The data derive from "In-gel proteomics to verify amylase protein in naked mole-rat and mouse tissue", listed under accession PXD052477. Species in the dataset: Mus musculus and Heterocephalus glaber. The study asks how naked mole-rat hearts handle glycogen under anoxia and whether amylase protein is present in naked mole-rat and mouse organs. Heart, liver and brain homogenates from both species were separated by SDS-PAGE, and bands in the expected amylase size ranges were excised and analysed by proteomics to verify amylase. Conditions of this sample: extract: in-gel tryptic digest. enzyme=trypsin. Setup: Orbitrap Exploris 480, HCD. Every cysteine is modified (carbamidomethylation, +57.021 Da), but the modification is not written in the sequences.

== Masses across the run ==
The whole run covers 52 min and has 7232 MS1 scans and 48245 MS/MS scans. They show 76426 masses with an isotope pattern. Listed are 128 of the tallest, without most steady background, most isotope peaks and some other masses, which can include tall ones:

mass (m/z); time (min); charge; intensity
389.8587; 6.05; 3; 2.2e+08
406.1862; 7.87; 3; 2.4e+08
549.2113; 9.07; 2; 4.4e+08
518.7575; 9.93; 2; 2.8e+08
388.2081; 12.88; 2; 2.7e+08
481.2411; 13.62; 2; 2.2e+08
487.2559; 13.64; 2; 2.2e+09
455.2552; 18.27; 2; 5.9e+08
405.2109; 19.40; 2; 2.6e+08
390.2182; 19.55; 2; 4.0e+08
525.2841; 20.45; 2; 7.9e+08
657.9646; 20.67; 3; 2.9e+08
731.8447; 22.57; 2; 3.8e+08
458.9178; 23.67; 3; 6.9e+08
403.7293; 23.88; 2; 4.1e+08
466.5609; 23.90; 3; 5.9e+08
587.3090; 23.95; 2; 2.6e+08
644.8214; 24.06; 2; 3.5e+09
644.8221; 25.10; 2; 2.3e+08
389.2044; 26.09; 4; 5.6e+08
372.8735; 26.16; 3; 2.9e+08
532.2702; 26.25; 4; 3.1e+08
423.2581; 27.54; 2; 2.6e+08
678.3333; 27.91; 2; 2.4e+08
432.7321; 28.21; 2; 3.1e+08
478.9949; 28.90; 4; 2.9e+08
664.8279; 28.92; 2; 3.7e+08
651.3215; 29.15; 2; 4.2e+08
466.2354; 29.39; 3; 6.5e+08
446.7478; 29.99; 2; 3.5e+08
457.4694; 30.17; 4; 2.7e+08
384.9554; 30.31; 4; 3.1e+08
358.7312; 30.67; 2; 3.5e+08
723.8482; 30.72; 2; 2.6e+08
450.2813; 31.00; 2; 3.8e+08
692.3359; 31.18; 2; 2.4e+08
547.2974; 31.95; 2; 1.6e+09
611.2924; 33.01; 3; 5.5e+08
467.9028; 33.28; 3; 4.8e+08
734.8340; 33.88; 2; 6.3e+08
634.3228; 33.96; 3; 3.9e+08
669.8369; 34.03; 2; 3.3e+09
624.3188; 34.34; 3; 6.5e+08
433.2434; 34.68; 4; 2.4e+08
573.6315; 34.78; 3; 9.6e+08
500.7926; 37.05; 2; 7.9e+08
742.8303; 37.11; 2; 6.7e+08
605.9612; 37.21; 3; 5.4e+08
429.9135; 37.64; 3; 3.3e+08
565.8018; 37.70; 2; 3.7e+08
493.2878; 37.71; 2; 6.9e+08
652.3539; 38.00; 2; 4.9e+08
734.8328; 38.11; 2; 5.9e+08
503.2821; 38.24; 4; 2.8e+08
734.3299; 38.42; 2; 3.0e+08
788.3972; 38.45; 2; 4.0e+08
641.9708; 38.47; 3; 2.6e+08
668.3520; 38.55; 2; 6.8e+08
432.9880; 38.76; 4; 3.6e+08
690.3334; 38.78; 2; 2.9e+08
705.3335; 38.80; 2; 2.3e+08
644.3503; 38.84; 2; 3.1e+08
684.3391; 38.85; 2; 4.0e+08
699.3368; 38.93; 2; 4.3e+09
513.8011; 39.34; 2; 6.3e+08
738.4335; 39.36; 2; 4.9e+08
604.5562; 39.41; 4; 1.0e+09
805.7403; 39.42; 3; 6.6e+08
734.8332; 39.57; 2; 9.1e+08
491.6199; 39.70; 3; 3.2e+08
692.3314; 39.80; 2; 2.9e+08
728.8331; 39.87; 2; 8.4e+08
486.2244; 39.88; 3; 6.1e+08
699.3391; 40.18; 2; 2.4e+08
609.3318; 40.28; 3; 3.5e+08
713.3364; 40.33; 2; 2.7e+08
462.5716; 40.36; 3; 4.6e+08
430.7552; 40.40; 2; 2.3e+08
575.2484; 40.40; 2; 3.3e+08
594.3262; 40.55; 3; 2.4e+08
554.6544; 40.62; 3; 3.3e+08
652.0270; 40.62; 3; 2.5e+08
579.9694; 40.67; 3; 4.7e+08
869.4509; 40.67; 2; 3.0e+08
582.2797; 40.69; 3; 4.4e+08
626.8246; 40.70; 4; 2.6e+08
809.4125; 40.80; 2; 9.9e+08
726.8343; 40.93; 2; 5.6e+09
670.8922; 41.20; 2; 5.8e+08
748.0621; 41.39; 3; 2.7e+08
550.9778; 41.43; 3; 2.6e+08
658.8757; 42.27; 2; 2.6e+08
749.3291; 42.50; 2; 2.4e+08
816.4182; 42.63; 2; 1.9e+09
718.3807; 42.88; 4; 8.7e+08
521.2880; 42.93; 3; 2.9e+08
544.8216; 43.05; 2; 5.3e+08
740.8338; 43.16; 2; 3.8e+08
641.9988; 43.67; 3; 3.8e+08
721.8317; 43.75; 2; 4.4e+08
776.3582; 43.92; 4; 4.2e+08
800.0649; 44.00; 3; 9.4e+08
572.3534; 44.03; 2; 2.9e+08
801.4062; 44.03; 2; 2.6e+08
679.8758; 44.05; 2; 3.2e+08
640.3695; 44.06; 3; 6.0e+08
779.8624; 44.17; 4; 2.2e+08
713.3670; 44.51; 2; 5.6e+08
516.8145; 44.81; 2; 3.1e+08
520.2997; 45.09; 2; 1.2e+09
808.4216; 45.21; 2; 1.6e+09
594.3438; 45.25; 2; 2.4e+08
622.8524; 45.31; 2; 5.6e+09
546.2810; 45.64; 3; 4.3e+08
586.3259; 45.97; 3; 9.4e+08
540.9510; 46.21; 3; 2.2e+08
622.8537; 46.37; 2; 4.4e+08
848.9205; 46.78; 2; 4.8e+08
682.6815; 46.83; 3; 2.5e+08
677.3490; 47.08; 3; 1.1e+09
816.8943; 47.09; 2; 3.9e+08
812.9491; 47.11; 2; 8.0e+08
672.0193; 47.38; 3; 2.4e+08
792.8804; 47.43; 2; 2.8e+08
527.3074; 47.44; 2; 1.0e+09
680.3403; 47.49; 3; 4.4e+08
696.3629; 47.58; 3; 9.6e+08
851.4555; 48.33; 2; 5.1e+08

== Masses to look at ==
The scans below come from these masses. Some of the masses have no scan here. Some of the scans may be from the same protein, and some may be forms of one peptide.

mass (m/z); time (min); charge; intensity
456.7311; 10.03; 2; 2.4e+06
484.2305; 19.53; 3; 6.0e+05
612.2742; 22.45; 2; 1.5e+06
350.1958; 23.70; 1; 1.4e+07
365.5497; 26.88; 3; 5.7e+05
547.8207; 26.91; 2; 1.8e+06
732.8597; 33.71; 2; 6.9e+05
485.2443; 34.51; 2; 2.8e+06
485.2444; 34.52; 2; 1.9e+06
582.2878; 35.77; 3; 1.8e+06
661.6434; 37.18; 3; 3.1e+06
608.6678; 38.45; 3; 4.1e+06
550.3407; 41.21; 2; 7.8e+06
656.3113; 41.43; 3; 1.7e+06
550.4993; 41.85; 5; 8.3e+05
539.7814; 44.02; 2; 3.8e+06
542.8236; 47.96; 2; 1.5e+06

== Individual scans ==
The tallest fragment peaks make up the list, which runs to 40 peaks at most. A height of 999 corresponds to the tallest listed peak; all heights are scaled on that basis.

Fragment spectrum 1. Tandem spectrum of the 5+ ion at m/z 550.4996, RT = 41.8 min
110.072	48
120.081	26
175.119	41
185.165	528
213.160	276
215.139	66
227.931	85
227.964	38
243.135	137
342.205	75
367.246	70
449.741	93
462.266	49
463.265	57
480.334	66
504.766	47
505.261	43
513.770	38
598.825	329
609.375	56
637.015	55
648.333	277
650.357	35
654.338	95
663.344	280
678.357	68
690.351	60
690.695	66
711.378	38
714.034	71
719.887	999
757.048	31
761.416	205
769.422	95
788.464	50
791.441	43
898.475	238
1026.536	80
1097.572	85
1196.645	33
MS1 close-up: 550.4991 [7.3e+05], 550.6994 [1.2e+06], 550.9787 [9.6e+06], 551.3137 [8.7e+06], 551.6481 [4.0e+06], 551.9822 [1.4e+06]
Peak annotations: y1+ (175.119) | y7+ (788.464) | y8++ (463.265) | y17+++ (637.015) | y18+++ (690.351) | y19+++ (714.034) | y20+++ (757.048) | b3+ (367.246) | b4+ (480.334) | b5+ (609.375) | b11++ (663.344) | b17+++ (654.338) | H immonium (110.072)
Top candidate: RPLLEACDTLRQDLAAHGISIKDR, highly likely
Protein: Probable cysteine--tRNA ligase, mitochondrial (Cars2, A0AAX6PTI2, Heterocephalus glaber)
Looks chimeric with: LVLEVAQHLGESTVR (3+), giving b2+ (213.160) | y4+ (462.266) | y6+ (648.333) | y7+ (761.416) | y8+ (898.475) | y9+ (1026.536) | y10+ (1097.572) | y11+ (1196.645)

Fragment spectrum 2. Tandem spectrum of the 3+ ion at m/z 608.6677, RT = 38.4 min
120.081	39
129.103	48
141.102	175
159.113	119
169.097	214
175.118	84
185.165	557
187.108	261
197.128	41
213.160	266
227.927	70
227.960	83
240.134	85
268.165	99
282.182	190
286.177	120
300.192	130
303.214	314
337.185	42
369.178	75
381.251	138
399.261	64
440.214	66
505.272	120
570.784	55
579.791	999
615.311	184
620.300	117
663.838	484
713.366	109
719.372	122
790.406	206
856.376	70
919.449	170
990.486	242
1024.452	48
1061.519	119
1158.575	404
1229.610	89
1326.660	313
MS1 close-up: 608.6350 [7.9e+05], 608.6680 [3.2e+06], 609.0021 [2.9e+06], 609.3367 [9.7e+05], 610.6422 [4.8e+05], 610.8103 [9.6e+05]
Peak annotations: y1+ (175.118) | y2+ (303.214) | y4+ (505.272) | y5+ (620.300) | y6+ (719.372) | y7+ (790.406) | y8+ (919.449) | y9+ (990.486) | y10+ (1061.519) | y11+ (1158.575) | y11++ (579.791) | y12+ (1229.610) | y12++ (615.311) | y13+ (1326.660) | y13++ (663.838) | y14++ (713.366) | b2+ (213.160) | b3+ (300.192) | b4+ (399.261) | y11-H2O++ (570.784) | b3-H2O+ (282.182) | b4-H2O+ (381.251) | a2+ (185.165) | internal-PA-CO (141.102) | internal-VS-CO (159.113) | internal-PA (169.097) | internal-VS (187.108) | internal-VP (197.128) | internal-APA (240.134) | internal-VPA (268.165) | internal-VSV (286.177) | internal-PAPA (337.185) | internal-PAAE (369.178) | internal-PAAEA (440.214)
Top candidate: LVSVVPAPAAEAVDSDKR, almost certain
Protein: Probable cysteine--tRNA ligase, mitochondrial (Cars2, A0AAX6PTI2, Heterocephalus glaber)

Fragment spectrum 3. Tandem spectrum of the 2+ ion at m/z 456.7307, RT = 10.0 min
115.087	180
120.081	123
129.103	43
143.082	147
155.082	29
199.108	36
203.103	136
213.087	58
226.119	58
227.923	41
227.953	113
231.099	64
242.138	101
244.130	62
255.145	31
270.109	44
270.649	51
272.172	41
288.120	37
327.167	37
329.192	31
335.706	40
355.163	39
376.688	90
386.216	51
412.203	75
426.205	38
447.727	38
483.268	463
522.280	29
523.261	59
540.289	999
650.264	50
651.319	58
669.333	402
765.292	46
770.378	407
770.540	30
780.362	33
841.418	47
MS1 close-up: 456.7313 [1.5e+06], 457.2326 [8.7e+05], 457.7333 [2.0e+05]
Peak annotations: y2+ (272.172) | y3+ (329.192) | y4+ (386.216) | y5+ (483.268) | y5++ (242.138) | y6+ (540.289) | y6++ (270.649) | y7+ (669.333) | y8+ (770.378) | y9+ (841.418) | b2+ (143.082) | b3+ (244.130) | y2-NH3+ (255.145) | y6-NH3+ (523.261) | y7-H2O+ (651.319) | y8-H2O++ (376.688) | y9-H2O++ (412.203) | b3-H2O+ (226.119) | b4-H2O+ (355.163) | a2+ (115.087) | precursor-H2O++ (447.727) | internal-GP (155.082) | internal-TE-CO (203.103) | internal-TE-H2O (213.087) | internal-TE (231.099) | internal-TEG-H2O (270.109) | internal-TEG (288.120)
Top candidate: AATEGPGGPR, almost certain
Protein: Probable cysteine--tRNA ligase, mitochondrial (Cars2, A0AAX6PTI2, Heterocephalus glaber)

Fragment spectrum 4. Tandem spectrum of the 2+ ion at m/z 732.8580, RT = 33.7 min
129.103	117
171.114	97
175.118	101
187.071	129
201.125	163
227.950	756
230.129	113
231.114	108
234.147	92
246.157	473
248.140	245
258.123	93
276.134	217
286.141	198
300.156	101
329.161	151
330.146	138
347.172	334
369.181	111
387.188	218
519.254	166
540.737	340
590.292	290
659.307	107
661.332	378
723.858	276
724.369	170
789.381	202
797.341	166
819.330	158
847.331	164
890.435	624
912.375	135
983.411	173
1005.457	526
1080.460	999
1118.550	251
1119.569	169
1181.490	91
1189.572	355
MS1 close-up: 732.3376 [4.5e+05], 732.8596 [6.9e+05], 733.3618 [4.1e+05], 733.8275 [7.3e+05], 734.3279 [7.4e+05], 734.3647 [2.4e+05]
Peak annotations: y1+ (175.118) | y2+ (246.157) | y5+ (519.254) | y6+ (590.292) | y7+ (661.332) | y8+ (789.381) | y9+ (890.435) | y10+ (1005.457) | y11+ (1118.550) | y12+ (1189.572) | b2+ (276.134) | b3+ (347.172) | b2-H2O+ (258.123) | b3-H2O+ (329.161) | b3-NH3+ (330.146) | b6-NH3+ (659.307) | a2+ (248.140) | precursor-H2O++ (723.858) | internal-DA (187.071) | internal-ALD (300.156)
Top candidate: QFALDTQAATGDAR, almost certain
Protein: Probable cysteine--tRNA ligase, mitochondrial (Cars2, A0AAX6PTI2, Heterocephalus glaber)

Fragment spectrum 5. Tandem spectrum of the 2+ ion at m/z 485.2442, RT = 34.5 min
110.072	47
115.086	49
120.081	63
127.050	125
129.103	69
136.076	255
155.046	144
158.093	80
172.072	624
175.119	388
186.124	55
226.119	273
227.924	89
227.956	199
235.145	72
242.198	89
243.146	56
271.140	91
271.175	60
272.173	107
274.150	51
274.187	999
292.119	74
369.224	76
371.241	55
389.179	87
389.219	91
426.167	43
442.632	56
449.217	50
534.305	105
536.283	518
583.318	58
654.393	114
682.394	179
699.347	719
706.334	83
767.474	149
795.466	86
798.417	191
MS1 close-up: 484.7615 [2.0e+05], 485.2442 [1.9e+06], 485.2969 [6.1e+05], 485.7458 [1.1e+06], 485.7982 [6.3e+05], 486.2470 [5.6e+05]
Peak annotations: y1+ (175.119) | y2+ (274.187) | y3+ (389.219) | y4+ (536.283) | y5+ (699.347) | y6+ (798.417) | b2+ (172.072) | b3+ (271.140) | y1-NH3+ (158.093) | b2-NH3+ (155.046) | a3+ (243.146) | internal-YFD (426.167) | F immonium (120.081) | Y immonium (136.076)
Top candidate: GNVYFDVR, almost certain
Protein: Probable cysteine--tRNA ligase, mitochondrial (Cars2, A0AAX6PTI2, Heterocephalus glaber)

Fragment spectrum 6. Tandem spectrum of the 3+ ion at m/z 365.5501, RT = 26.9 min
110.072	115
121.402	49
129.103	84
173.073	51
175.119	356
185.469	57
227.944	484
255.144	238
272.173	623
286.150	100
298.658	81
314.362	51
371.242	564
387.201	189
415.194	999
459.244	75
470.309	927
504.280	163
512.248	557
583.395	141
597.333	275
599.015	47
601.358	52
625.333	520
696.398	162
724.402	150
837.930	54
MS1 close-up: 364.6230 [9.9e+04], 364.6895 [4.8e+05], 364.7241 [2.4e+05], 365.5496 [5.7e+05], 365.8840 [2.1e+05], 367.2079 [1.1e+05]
Peak annotations: y1+ (175.119) | y2+ (272.173) | y3+ (371.242) | y4+ (470.309) | y5+ (583.395) | b2+ (286.150) | b3+ (415.194) | b4+ (512.248) | b5+ (625.333) | b6+ (724.402) | y2-NH3+ (255.144) | a3+ (387.201) | a5+ (597.333)
Top candidate: REEPLVVPR, almost certain
Protein: Probable cysteine--tRNA ligase, mitochondrial (Cars2, A0AAX6PTI2, Heterocephalus glaber)

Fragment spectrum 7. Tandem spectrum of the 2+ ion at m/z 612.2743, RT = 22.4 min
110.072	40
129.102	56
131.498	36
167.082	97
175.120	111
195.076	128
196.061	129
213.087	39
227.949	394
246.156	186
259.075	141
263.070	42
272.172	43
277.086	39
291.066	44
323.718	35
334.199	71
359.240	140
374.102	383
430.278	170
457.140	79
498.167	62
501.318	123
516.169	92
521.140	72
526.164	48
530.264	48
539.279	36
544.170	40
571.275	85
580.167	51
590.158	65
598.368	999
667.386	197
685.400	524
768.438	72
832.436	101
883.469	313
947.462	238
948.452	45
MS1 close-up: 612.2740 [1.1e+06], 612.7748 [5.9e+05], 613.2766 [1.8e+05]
Peak annotations: y1+ (175.120) | y2+ (246.156) | y3+ (359.240) | y4+ (430.278) | y5+ (501.318) | y6+ (598.368) | y7+ (685.400) | y8+ (832.436) | y9+ (947.462) | b2+ (277.086) | y7-H2O+ (667.386) | y7-H2O++ (334.199) | y8-CH4SO+ (768.438) | y9-CH4SO+ (883.469) | b2-CH4SO+ (213.087) | b2-H2O+ (259.075) | b3-H2O+ (374.102) | b4-H2O+ (521.140) | internal-M(+15.99)D (263.070)
Top candidate: EM(+15.99)DM(+15.99)SPAALAR, almost certain
Protein: Probable cysteine--tRNA ligase, mitochondrial (Cars2, A0AAX6PTI2, Heterocephalus glaber)

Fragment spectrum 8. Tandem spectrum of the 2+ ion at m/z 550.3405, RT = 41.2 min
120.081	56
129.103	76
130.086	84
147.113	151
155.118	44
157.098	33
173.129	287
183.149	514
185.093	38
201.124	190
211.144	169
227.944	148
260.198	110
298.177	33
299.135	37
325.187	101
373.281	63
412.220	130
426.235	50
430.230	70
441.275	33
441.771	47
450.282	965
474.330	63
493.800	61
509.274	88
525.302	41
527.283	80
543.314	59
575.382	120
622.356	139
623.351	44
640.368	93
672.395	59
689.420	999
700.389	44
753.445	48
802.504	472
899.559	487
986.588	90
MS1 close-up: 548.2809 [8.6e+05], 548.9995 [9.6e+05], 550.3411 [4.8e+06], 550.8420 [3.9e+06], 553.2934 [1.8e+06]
Peak annotations: y1+ (147.113) | y2+ (260.198) | y3+ (373.281) | y4+ (474.330) | y5+ (575.382) | y6+ (689.420) | y7+ (802.504) | y8+ (899.559) | y8++ (450.282) | y9+ (986.588) | y9++ (493.800) | b2+ (201.124) | b3+ (298.177) | b5+ (525.302) | y1-H2O+ (129.103) | y1-NH3+ (130.086) | y6-NH3+ (672.395) | y8-H2O++ (441.275) | y8-NH3++ (441.771) | a2+ (173.129) | internal-SP-CO (157.098) | internal-PI-CO (183.149) | internal-SP (185.093) | internal-PI (211.144) | internal-PIN (325.187) | internal-SPIN (412.220) | internal-PINT (426.235) | internal-INTT (430.230) | internal-PINTT (527.283) | internal-PINTTL (640.368)
Top candidate: LSPINTTLLK, almost certain
Protein: Protein NDRG3 (Ndrg3, G5B832, Heterocephalus glaber)

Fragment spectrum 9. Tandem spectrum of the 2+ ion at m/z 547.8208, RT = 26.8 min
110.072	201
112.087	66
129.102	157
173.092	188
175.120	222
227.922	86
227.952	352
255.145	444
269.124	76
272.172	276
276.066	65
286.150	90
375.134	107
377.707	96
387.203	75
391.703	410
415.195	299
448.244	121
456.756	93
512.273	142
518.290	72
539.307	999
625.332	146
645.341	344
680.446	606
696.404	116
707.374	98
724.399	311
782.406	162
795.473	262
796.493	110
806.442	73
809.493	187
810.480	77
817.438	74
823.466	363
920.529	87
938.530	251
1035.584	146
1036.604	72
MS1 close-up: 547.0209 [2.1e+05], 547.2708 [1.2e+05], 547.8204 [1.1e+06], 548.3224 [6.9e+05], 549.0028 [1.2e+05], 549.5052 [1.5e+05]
The same neutral mass as scan 6, at another charge and at about the same time. Recurring here: scan 6's b2+, b3+, b5+, b6+, y1+ and y2+.
Peak annotations: y1+ (175.120) | y2+ (272.172) | y6+ (680.446) | y7+ (809.493) | y8+ (938.530) | b2+ (286.150) | b3+ (415.195) | b5+ (625.332) | b6+ (724.399) | b7+ (823.466) | b8+ (920.529) | y2-NH3+ (255.145) | b2-NH3+ (269.124) | b6-NH3+ (707.374) | b7-NH3+ (806.442) | a3+ (387.203) | a6+ (696.404) | a7+ (795.473) | precursor-NH3++ (539.307) | R-NH3 immonium (112.087)
Top candidate: REEPLVVPR, almost certain
Protein: Probable cysteine--tRNA ligase, mitochondrial (Cars2, A0AAX6PTI2, Heterocephalus glaber)

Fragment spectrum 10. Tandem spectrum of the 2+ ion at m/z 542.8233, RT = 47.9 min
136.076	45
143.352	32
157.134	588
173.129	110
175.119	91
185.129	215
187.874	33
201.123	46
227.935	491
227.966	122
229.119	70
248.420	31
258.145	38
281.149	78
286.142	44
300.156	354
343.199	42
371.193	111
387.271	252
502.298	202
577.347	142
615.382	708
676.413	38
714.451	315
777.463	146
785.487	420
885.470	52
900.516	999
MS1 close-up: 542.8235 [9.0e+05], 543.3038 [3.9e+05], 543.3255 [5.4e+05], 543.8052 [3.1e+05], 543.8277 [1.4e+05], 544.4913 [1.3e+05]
Peak annotations: y1+ (175.119) | y3+ (387.271) | y4+ (502.298) | y5+ (615.382) | y6+ (714.451) | y7+ (785.487) | y8+ (900.516) | b2+ (185.129) | b3+ (300.156) | b4+ (371.193) | a2+ (157.134) | a4+ (343.199) | internal-LD-CO (201.123) | internal-LD (229.119) | internal-DAV (286.142)
Top candidate: ALDAVLDLVR, almost certain
Protein: Probable cysteine--tRNA ligase, mitochondrial (Cars2, A0AAX6PTI2, Heterocephalus glaber)

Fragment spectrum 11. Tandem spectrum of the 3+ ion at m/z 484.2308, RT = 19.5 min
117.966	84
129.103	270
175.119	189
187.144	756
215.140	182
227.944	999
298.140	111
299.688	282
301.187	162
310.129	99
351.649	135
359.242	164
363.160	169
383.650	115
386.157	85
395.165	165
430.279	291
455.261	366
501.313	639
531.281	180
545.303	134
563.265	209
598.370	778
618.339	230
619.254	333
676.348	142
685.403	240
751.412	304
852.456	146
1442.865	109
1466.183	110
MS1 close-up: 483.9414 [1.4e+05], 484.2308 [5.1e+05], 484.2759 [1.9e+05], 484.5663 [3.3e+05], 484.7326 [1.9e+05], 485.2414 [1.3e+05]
Against scan 7, this peptide measures about 227.14 Da heavier. The peaks in common include scan 7's y1+, y3+, y4+, y5+, y6+ and y7+.
Peak annotations: y1+ (175.119) | y3+ (359.242) | y4+ (430.279) | y5+ (501.313) | y6+ (598.370) | y6++ (299.688) | y7+ (685.403) | b5+ (619.254) | b5++ (310.129) | b6++ (383.650)
Top candidate: AREM(+15.99)DM(+15.99)SPAALAR, almost certain
Protein: Probable cysteine--tRNA ligase, mitochondrial (Cars2, A0AAX6PTI2, Heterocephalus glaber)

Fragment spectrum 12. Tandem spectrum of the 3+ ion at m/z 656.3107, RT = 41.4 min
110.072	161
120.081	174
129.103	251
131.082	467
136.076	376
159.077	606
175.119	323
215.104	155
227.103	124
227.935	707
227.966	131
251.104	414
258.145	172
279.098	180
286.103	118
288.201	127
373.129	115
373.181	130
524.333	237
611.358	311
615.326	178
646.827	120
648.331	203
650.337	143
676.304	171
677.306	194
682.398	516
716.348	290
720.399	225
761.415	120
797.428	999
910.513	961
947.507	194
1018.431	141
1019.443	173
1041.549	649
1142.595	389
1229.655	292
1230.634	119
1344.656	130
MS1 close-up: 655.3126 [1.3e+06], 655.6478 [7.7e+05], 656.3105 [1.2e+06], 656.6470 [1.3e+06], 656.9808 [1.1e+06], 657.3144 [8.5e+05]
Peak annotations: y1+ (175.119) | y2+ (288.201) | y4+ (524.333) | y5+ (611.358) | y6+ (682.398) | y7+ (797.428) | y8+ (910.513) | y9+ (1041.549) | y10+ (1142.595) | y11++ (615.326) | y12+ (1344.656) | y13++ (716.348) | b2+ (159.077) | b3+ (258.145) | a2+ (131.082) | internal-VD (215.104) | internal-YS (251.104) | internal-DY (279.098) | H immonium (110.072) | Y immonium (136.076)
Top candidate: SAVDYSDSTMLDASHVLR, almost certain
Protein: Probable cysteine--tRNA ligase, mitochondrial (Cars2, A0AAX6PTI2, Heterocephalus glaber)

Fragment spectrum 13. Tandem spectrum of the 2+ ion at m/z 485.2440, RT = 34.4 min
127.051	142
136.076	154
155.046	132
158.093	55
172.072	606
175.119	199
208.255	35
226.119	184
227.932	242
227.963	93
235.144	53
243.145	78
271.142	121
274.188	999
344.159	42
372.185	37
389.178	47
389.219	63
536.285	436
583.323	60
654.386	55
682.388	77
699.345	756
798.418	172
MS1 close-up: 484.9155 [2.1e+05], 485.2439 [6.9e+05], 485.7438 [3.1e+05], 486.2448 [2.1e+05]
The same precursor as scan 5 and at about the same time. Shared peaks include that scan's b2+, b3+, y1+, y2+, y3+, y4+, y5+ and y6+.
Peak annotations: y1+ (175.119) | y2+ (274.188) | y3+ (389.219) | y4+ (536.285) | y5+ (699.345) | y6+ (798.418) | b2+ (172.072) | b3+ (271.142) | y1-NH3+ (158.093) | y3-NH3+ (372.185) | b2-NH3+ (155.046) | a3+ (243.145) | Y immonium (136.076)
Top candidate: GNVYFDVR, almost certain
Protein: Probable cysteine--tRNA ligase, mitochondrial (Cars2, A0AAX6PTI2, Heterocephalus glaber)

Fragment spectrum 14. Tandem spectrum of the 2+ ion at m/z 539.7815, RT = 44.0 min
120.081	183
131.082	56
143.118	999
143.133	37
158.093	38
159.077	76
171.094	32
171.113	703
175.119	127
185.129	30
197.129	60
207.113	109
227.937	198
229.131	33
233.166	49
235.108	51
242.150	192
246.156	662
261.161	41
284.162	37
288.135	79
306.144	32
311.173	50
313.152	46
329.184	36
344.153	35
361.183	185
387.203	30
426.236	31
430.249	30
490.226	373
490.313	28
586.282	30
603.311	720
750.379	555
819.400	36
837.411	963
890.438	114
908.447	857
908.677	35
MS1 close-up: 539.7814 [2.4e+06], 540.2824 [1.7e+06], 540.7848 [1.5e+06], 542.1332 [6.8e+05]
Peak annotations: y1+ (175.119) | y2+ (246.156) | y3+ (361.183) | y4+ (490.226) | y5+ (603.311) | y6+ (750.379) | y7+ (837.411) | y8+ (908.447) | b2+ (171.113) | b3+ (242.150) | b4+ (329.184) | y1-NH3+ (158.093) | y2-NH3+ (229.131) | y3-NH3+ (344.153) | y5-NH3+ (586.282) | y7-H2O+ (819.400) | y8-H2O+ (890.438) | b4-H2O+ (311.173) | a2+ (143.118) | internal-AS-CO (131.082) | internal-AS (159.077) | internal-LA (185.129) | internal-SF-CO (207.113) | internal-FL-CO (233.166) | internal-SF (235.108) | internal-FL (261.161) | internal-ASF-H2O (288.135) | internal-ASF (306.144) | F immonium (120.081)
Top candidate: GLASFLEDAR, almost certain
Protein: Probable cysteine--tRNA ligase, mitochondrial (Cars2, A0AAX6PTI2, Heterocephalus glaber)

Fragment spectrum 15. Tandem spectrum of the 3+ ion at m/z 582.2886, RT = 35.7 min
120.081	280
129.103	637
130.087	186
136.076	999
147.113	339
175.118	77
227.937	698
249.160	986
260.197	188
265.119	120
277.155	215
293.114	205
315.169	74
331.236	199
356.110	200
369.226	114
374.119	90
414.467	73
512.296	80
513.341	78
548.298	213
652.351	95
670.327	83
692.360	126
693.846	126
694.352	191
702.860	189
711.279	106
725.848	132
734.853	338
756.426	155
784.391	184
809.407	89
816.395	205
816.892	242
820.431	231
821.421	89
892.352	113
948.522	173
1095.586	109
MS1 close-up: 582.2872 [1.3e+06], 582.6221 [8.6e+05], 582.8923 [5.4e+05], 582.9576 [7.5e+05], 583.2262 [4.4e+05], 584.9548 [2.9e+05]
Peak annotations: y1+ (147.113) | y2+ (260.197) | y3+ (331.236) | y6+ (692.360) | y7+ (820.431) | y8+ (948.522) | y9+ (1095.586) | y9++ (548.298) | y11++ (670.327) | y12++ (734.853) | y13++ (816.395) | b2+ (277.155) | y1-H2O+ (129.103) | y1-NH3+ (130.087) | y5-CH4SO+ (513.341) | y7-CH4SO+ (756.426) | y12-CH4SO++ (702.860) | y12-H2O++ (725.848) | y13-CH4SO++ (784.391) | a2+ (249.160) | internal-YE-CO (265.119) | internal-YE (293.114) | internal-EED-H2O (356.110) | internal-EED (374.119) | F immonium (120.081) | Y immonium (136.076) | y13++ isotope (816.892)
Top candidate: LYEEDFKQDM(+15.99)VALK, almost certain
Protein: Probable cysteine--tRNA ligase, mitochondrial (Cars2, A0AAX6PTI2, Heterocephalus glaber)

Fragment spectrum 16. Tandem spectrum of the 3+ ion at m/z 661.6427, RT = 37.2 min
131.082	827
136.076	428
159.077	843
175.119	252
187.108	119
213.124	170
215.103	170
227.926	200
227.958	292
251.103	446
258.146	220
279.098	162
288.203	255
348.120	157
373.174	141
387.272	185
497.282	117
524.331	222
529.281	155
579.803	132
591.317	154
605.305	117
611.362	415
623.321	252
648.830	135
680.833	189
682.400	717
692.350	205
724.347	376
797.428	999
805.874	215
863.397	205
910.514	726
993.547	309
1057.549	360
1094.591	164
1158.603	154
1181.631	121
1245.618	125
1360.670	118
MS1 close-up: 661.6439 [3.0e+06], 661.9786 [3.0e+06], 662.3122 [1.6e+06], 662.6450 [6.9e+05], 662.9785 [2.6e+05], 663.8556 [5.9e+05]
Compared with scan 12, the neutral mass is about 16.00 Da heavier. Recurring here: that scan's b3+, y1+, y2+, y4+, y5+, y6+, y7+ and y8+. Shifted by that mass, divided by the ion's charge: that scan's y9+ to 1057.549, y10+ to 1158.603, y11++ to 623.321, y12+ to 1360.670, y13++ to 724.347.
Peak annotations: y1+ (175.119) | y2+ (288.203) | y3+ (387.272) | y4+ (524.331) | y5+ (611.362) | y6+ (682.400) | y7+ (797.428) | y8+ (910.514) | y9+ (1057.549) | y9++ (529.281) | y10+ (1158.603) | y10++ (579.803) | y11+ (1245.618) | y11++ (623.321) | y12+ (1360.670) | y12++ (680.833) | y13++ (724.347) | y14++ (805.874) | y15++ (863.397) | b2+ (159.077) | b3+ (258.146) | b4+ (373.174) | y9-CH4SO+ (993.547) | y9-CH4SO++ (497.282) | y10-CH4SO+ (1094.591) | y11-CH4SO+ (1181.631) | y11-CH4SO++ (591.317) | y12-CH4SO++ (648.830) | y13-CH4SO++ (692.350) | a2+ (131.082) | internal-VD-CO (187.108) | internal-VD (215.103) | internal-YS (251.103) | internal-DY (279.098) | Y immonium (136.076)
Top candidate: SAVDYSDSTM(+15.99)LDASHVLR, almost certain
Protein: Probable cysteine--tRNA ligase, mitochondrial (Cars2, A0AAX6PTI2, Heterocephalus glaber)

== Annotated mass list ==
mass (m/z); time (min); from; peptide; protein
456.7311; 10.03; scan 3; AATEGPGGPR; Cars2
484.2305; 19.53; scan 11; AREM(+15.99)DM(+15.99)SPAALAR; Cars2
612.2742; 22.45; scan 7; EM(+15.99)DM(+15.99)SPAALAR; Cars2
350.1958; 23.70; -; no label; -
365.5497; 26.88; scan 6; REEPLVVPR; Cars2
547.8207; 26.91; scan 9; REEPLVVPR; Cars2
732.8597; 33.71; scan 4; QFALDTQAATGDAR; Cars2
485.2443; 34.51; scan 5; GNVYFDVR; Cars2
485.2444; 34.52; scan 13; GNVYFDVR; Cars2
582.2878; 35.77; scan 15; LYEEDFKQDM(+15.99)VALK; Cars2
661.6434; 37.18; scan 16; SAVDYSDSTM(+15.99)LDASHVLR; Cars2
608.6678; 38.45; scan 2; LVSVVPAPAAEAVDSDKR; Cars2
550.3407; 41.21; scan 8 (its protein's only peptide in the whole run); LSPINTTLLK; Ndrg3 (rests on one peptide)
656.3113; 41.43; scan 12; SAVDYSDSTMLDASHVLR; Cars2
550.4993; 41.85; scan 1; RPLLEACDTLRQDLAAHGISIKDR; Cars2
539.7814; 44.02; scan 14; GLASFLEDAR; Cars2
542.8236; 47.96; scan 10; ALDAVLDLVR; Cars2

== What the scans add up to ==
- Scans 1, 2, 3, 4, 5, 6, 7, 9, 10, 11, 12, 13, 14, 15 and 16: 12 peptides of Probable cysteine--tRNA ligase, mitochondrial (Cars2, A0AAX6PTI2, Heterocephalus glaber). These scans cover residues 53-61, 121-147, 183-190, 199-216, 343-370, 411-420, 428-437, 491-504 and 512-535 of its 555 residues.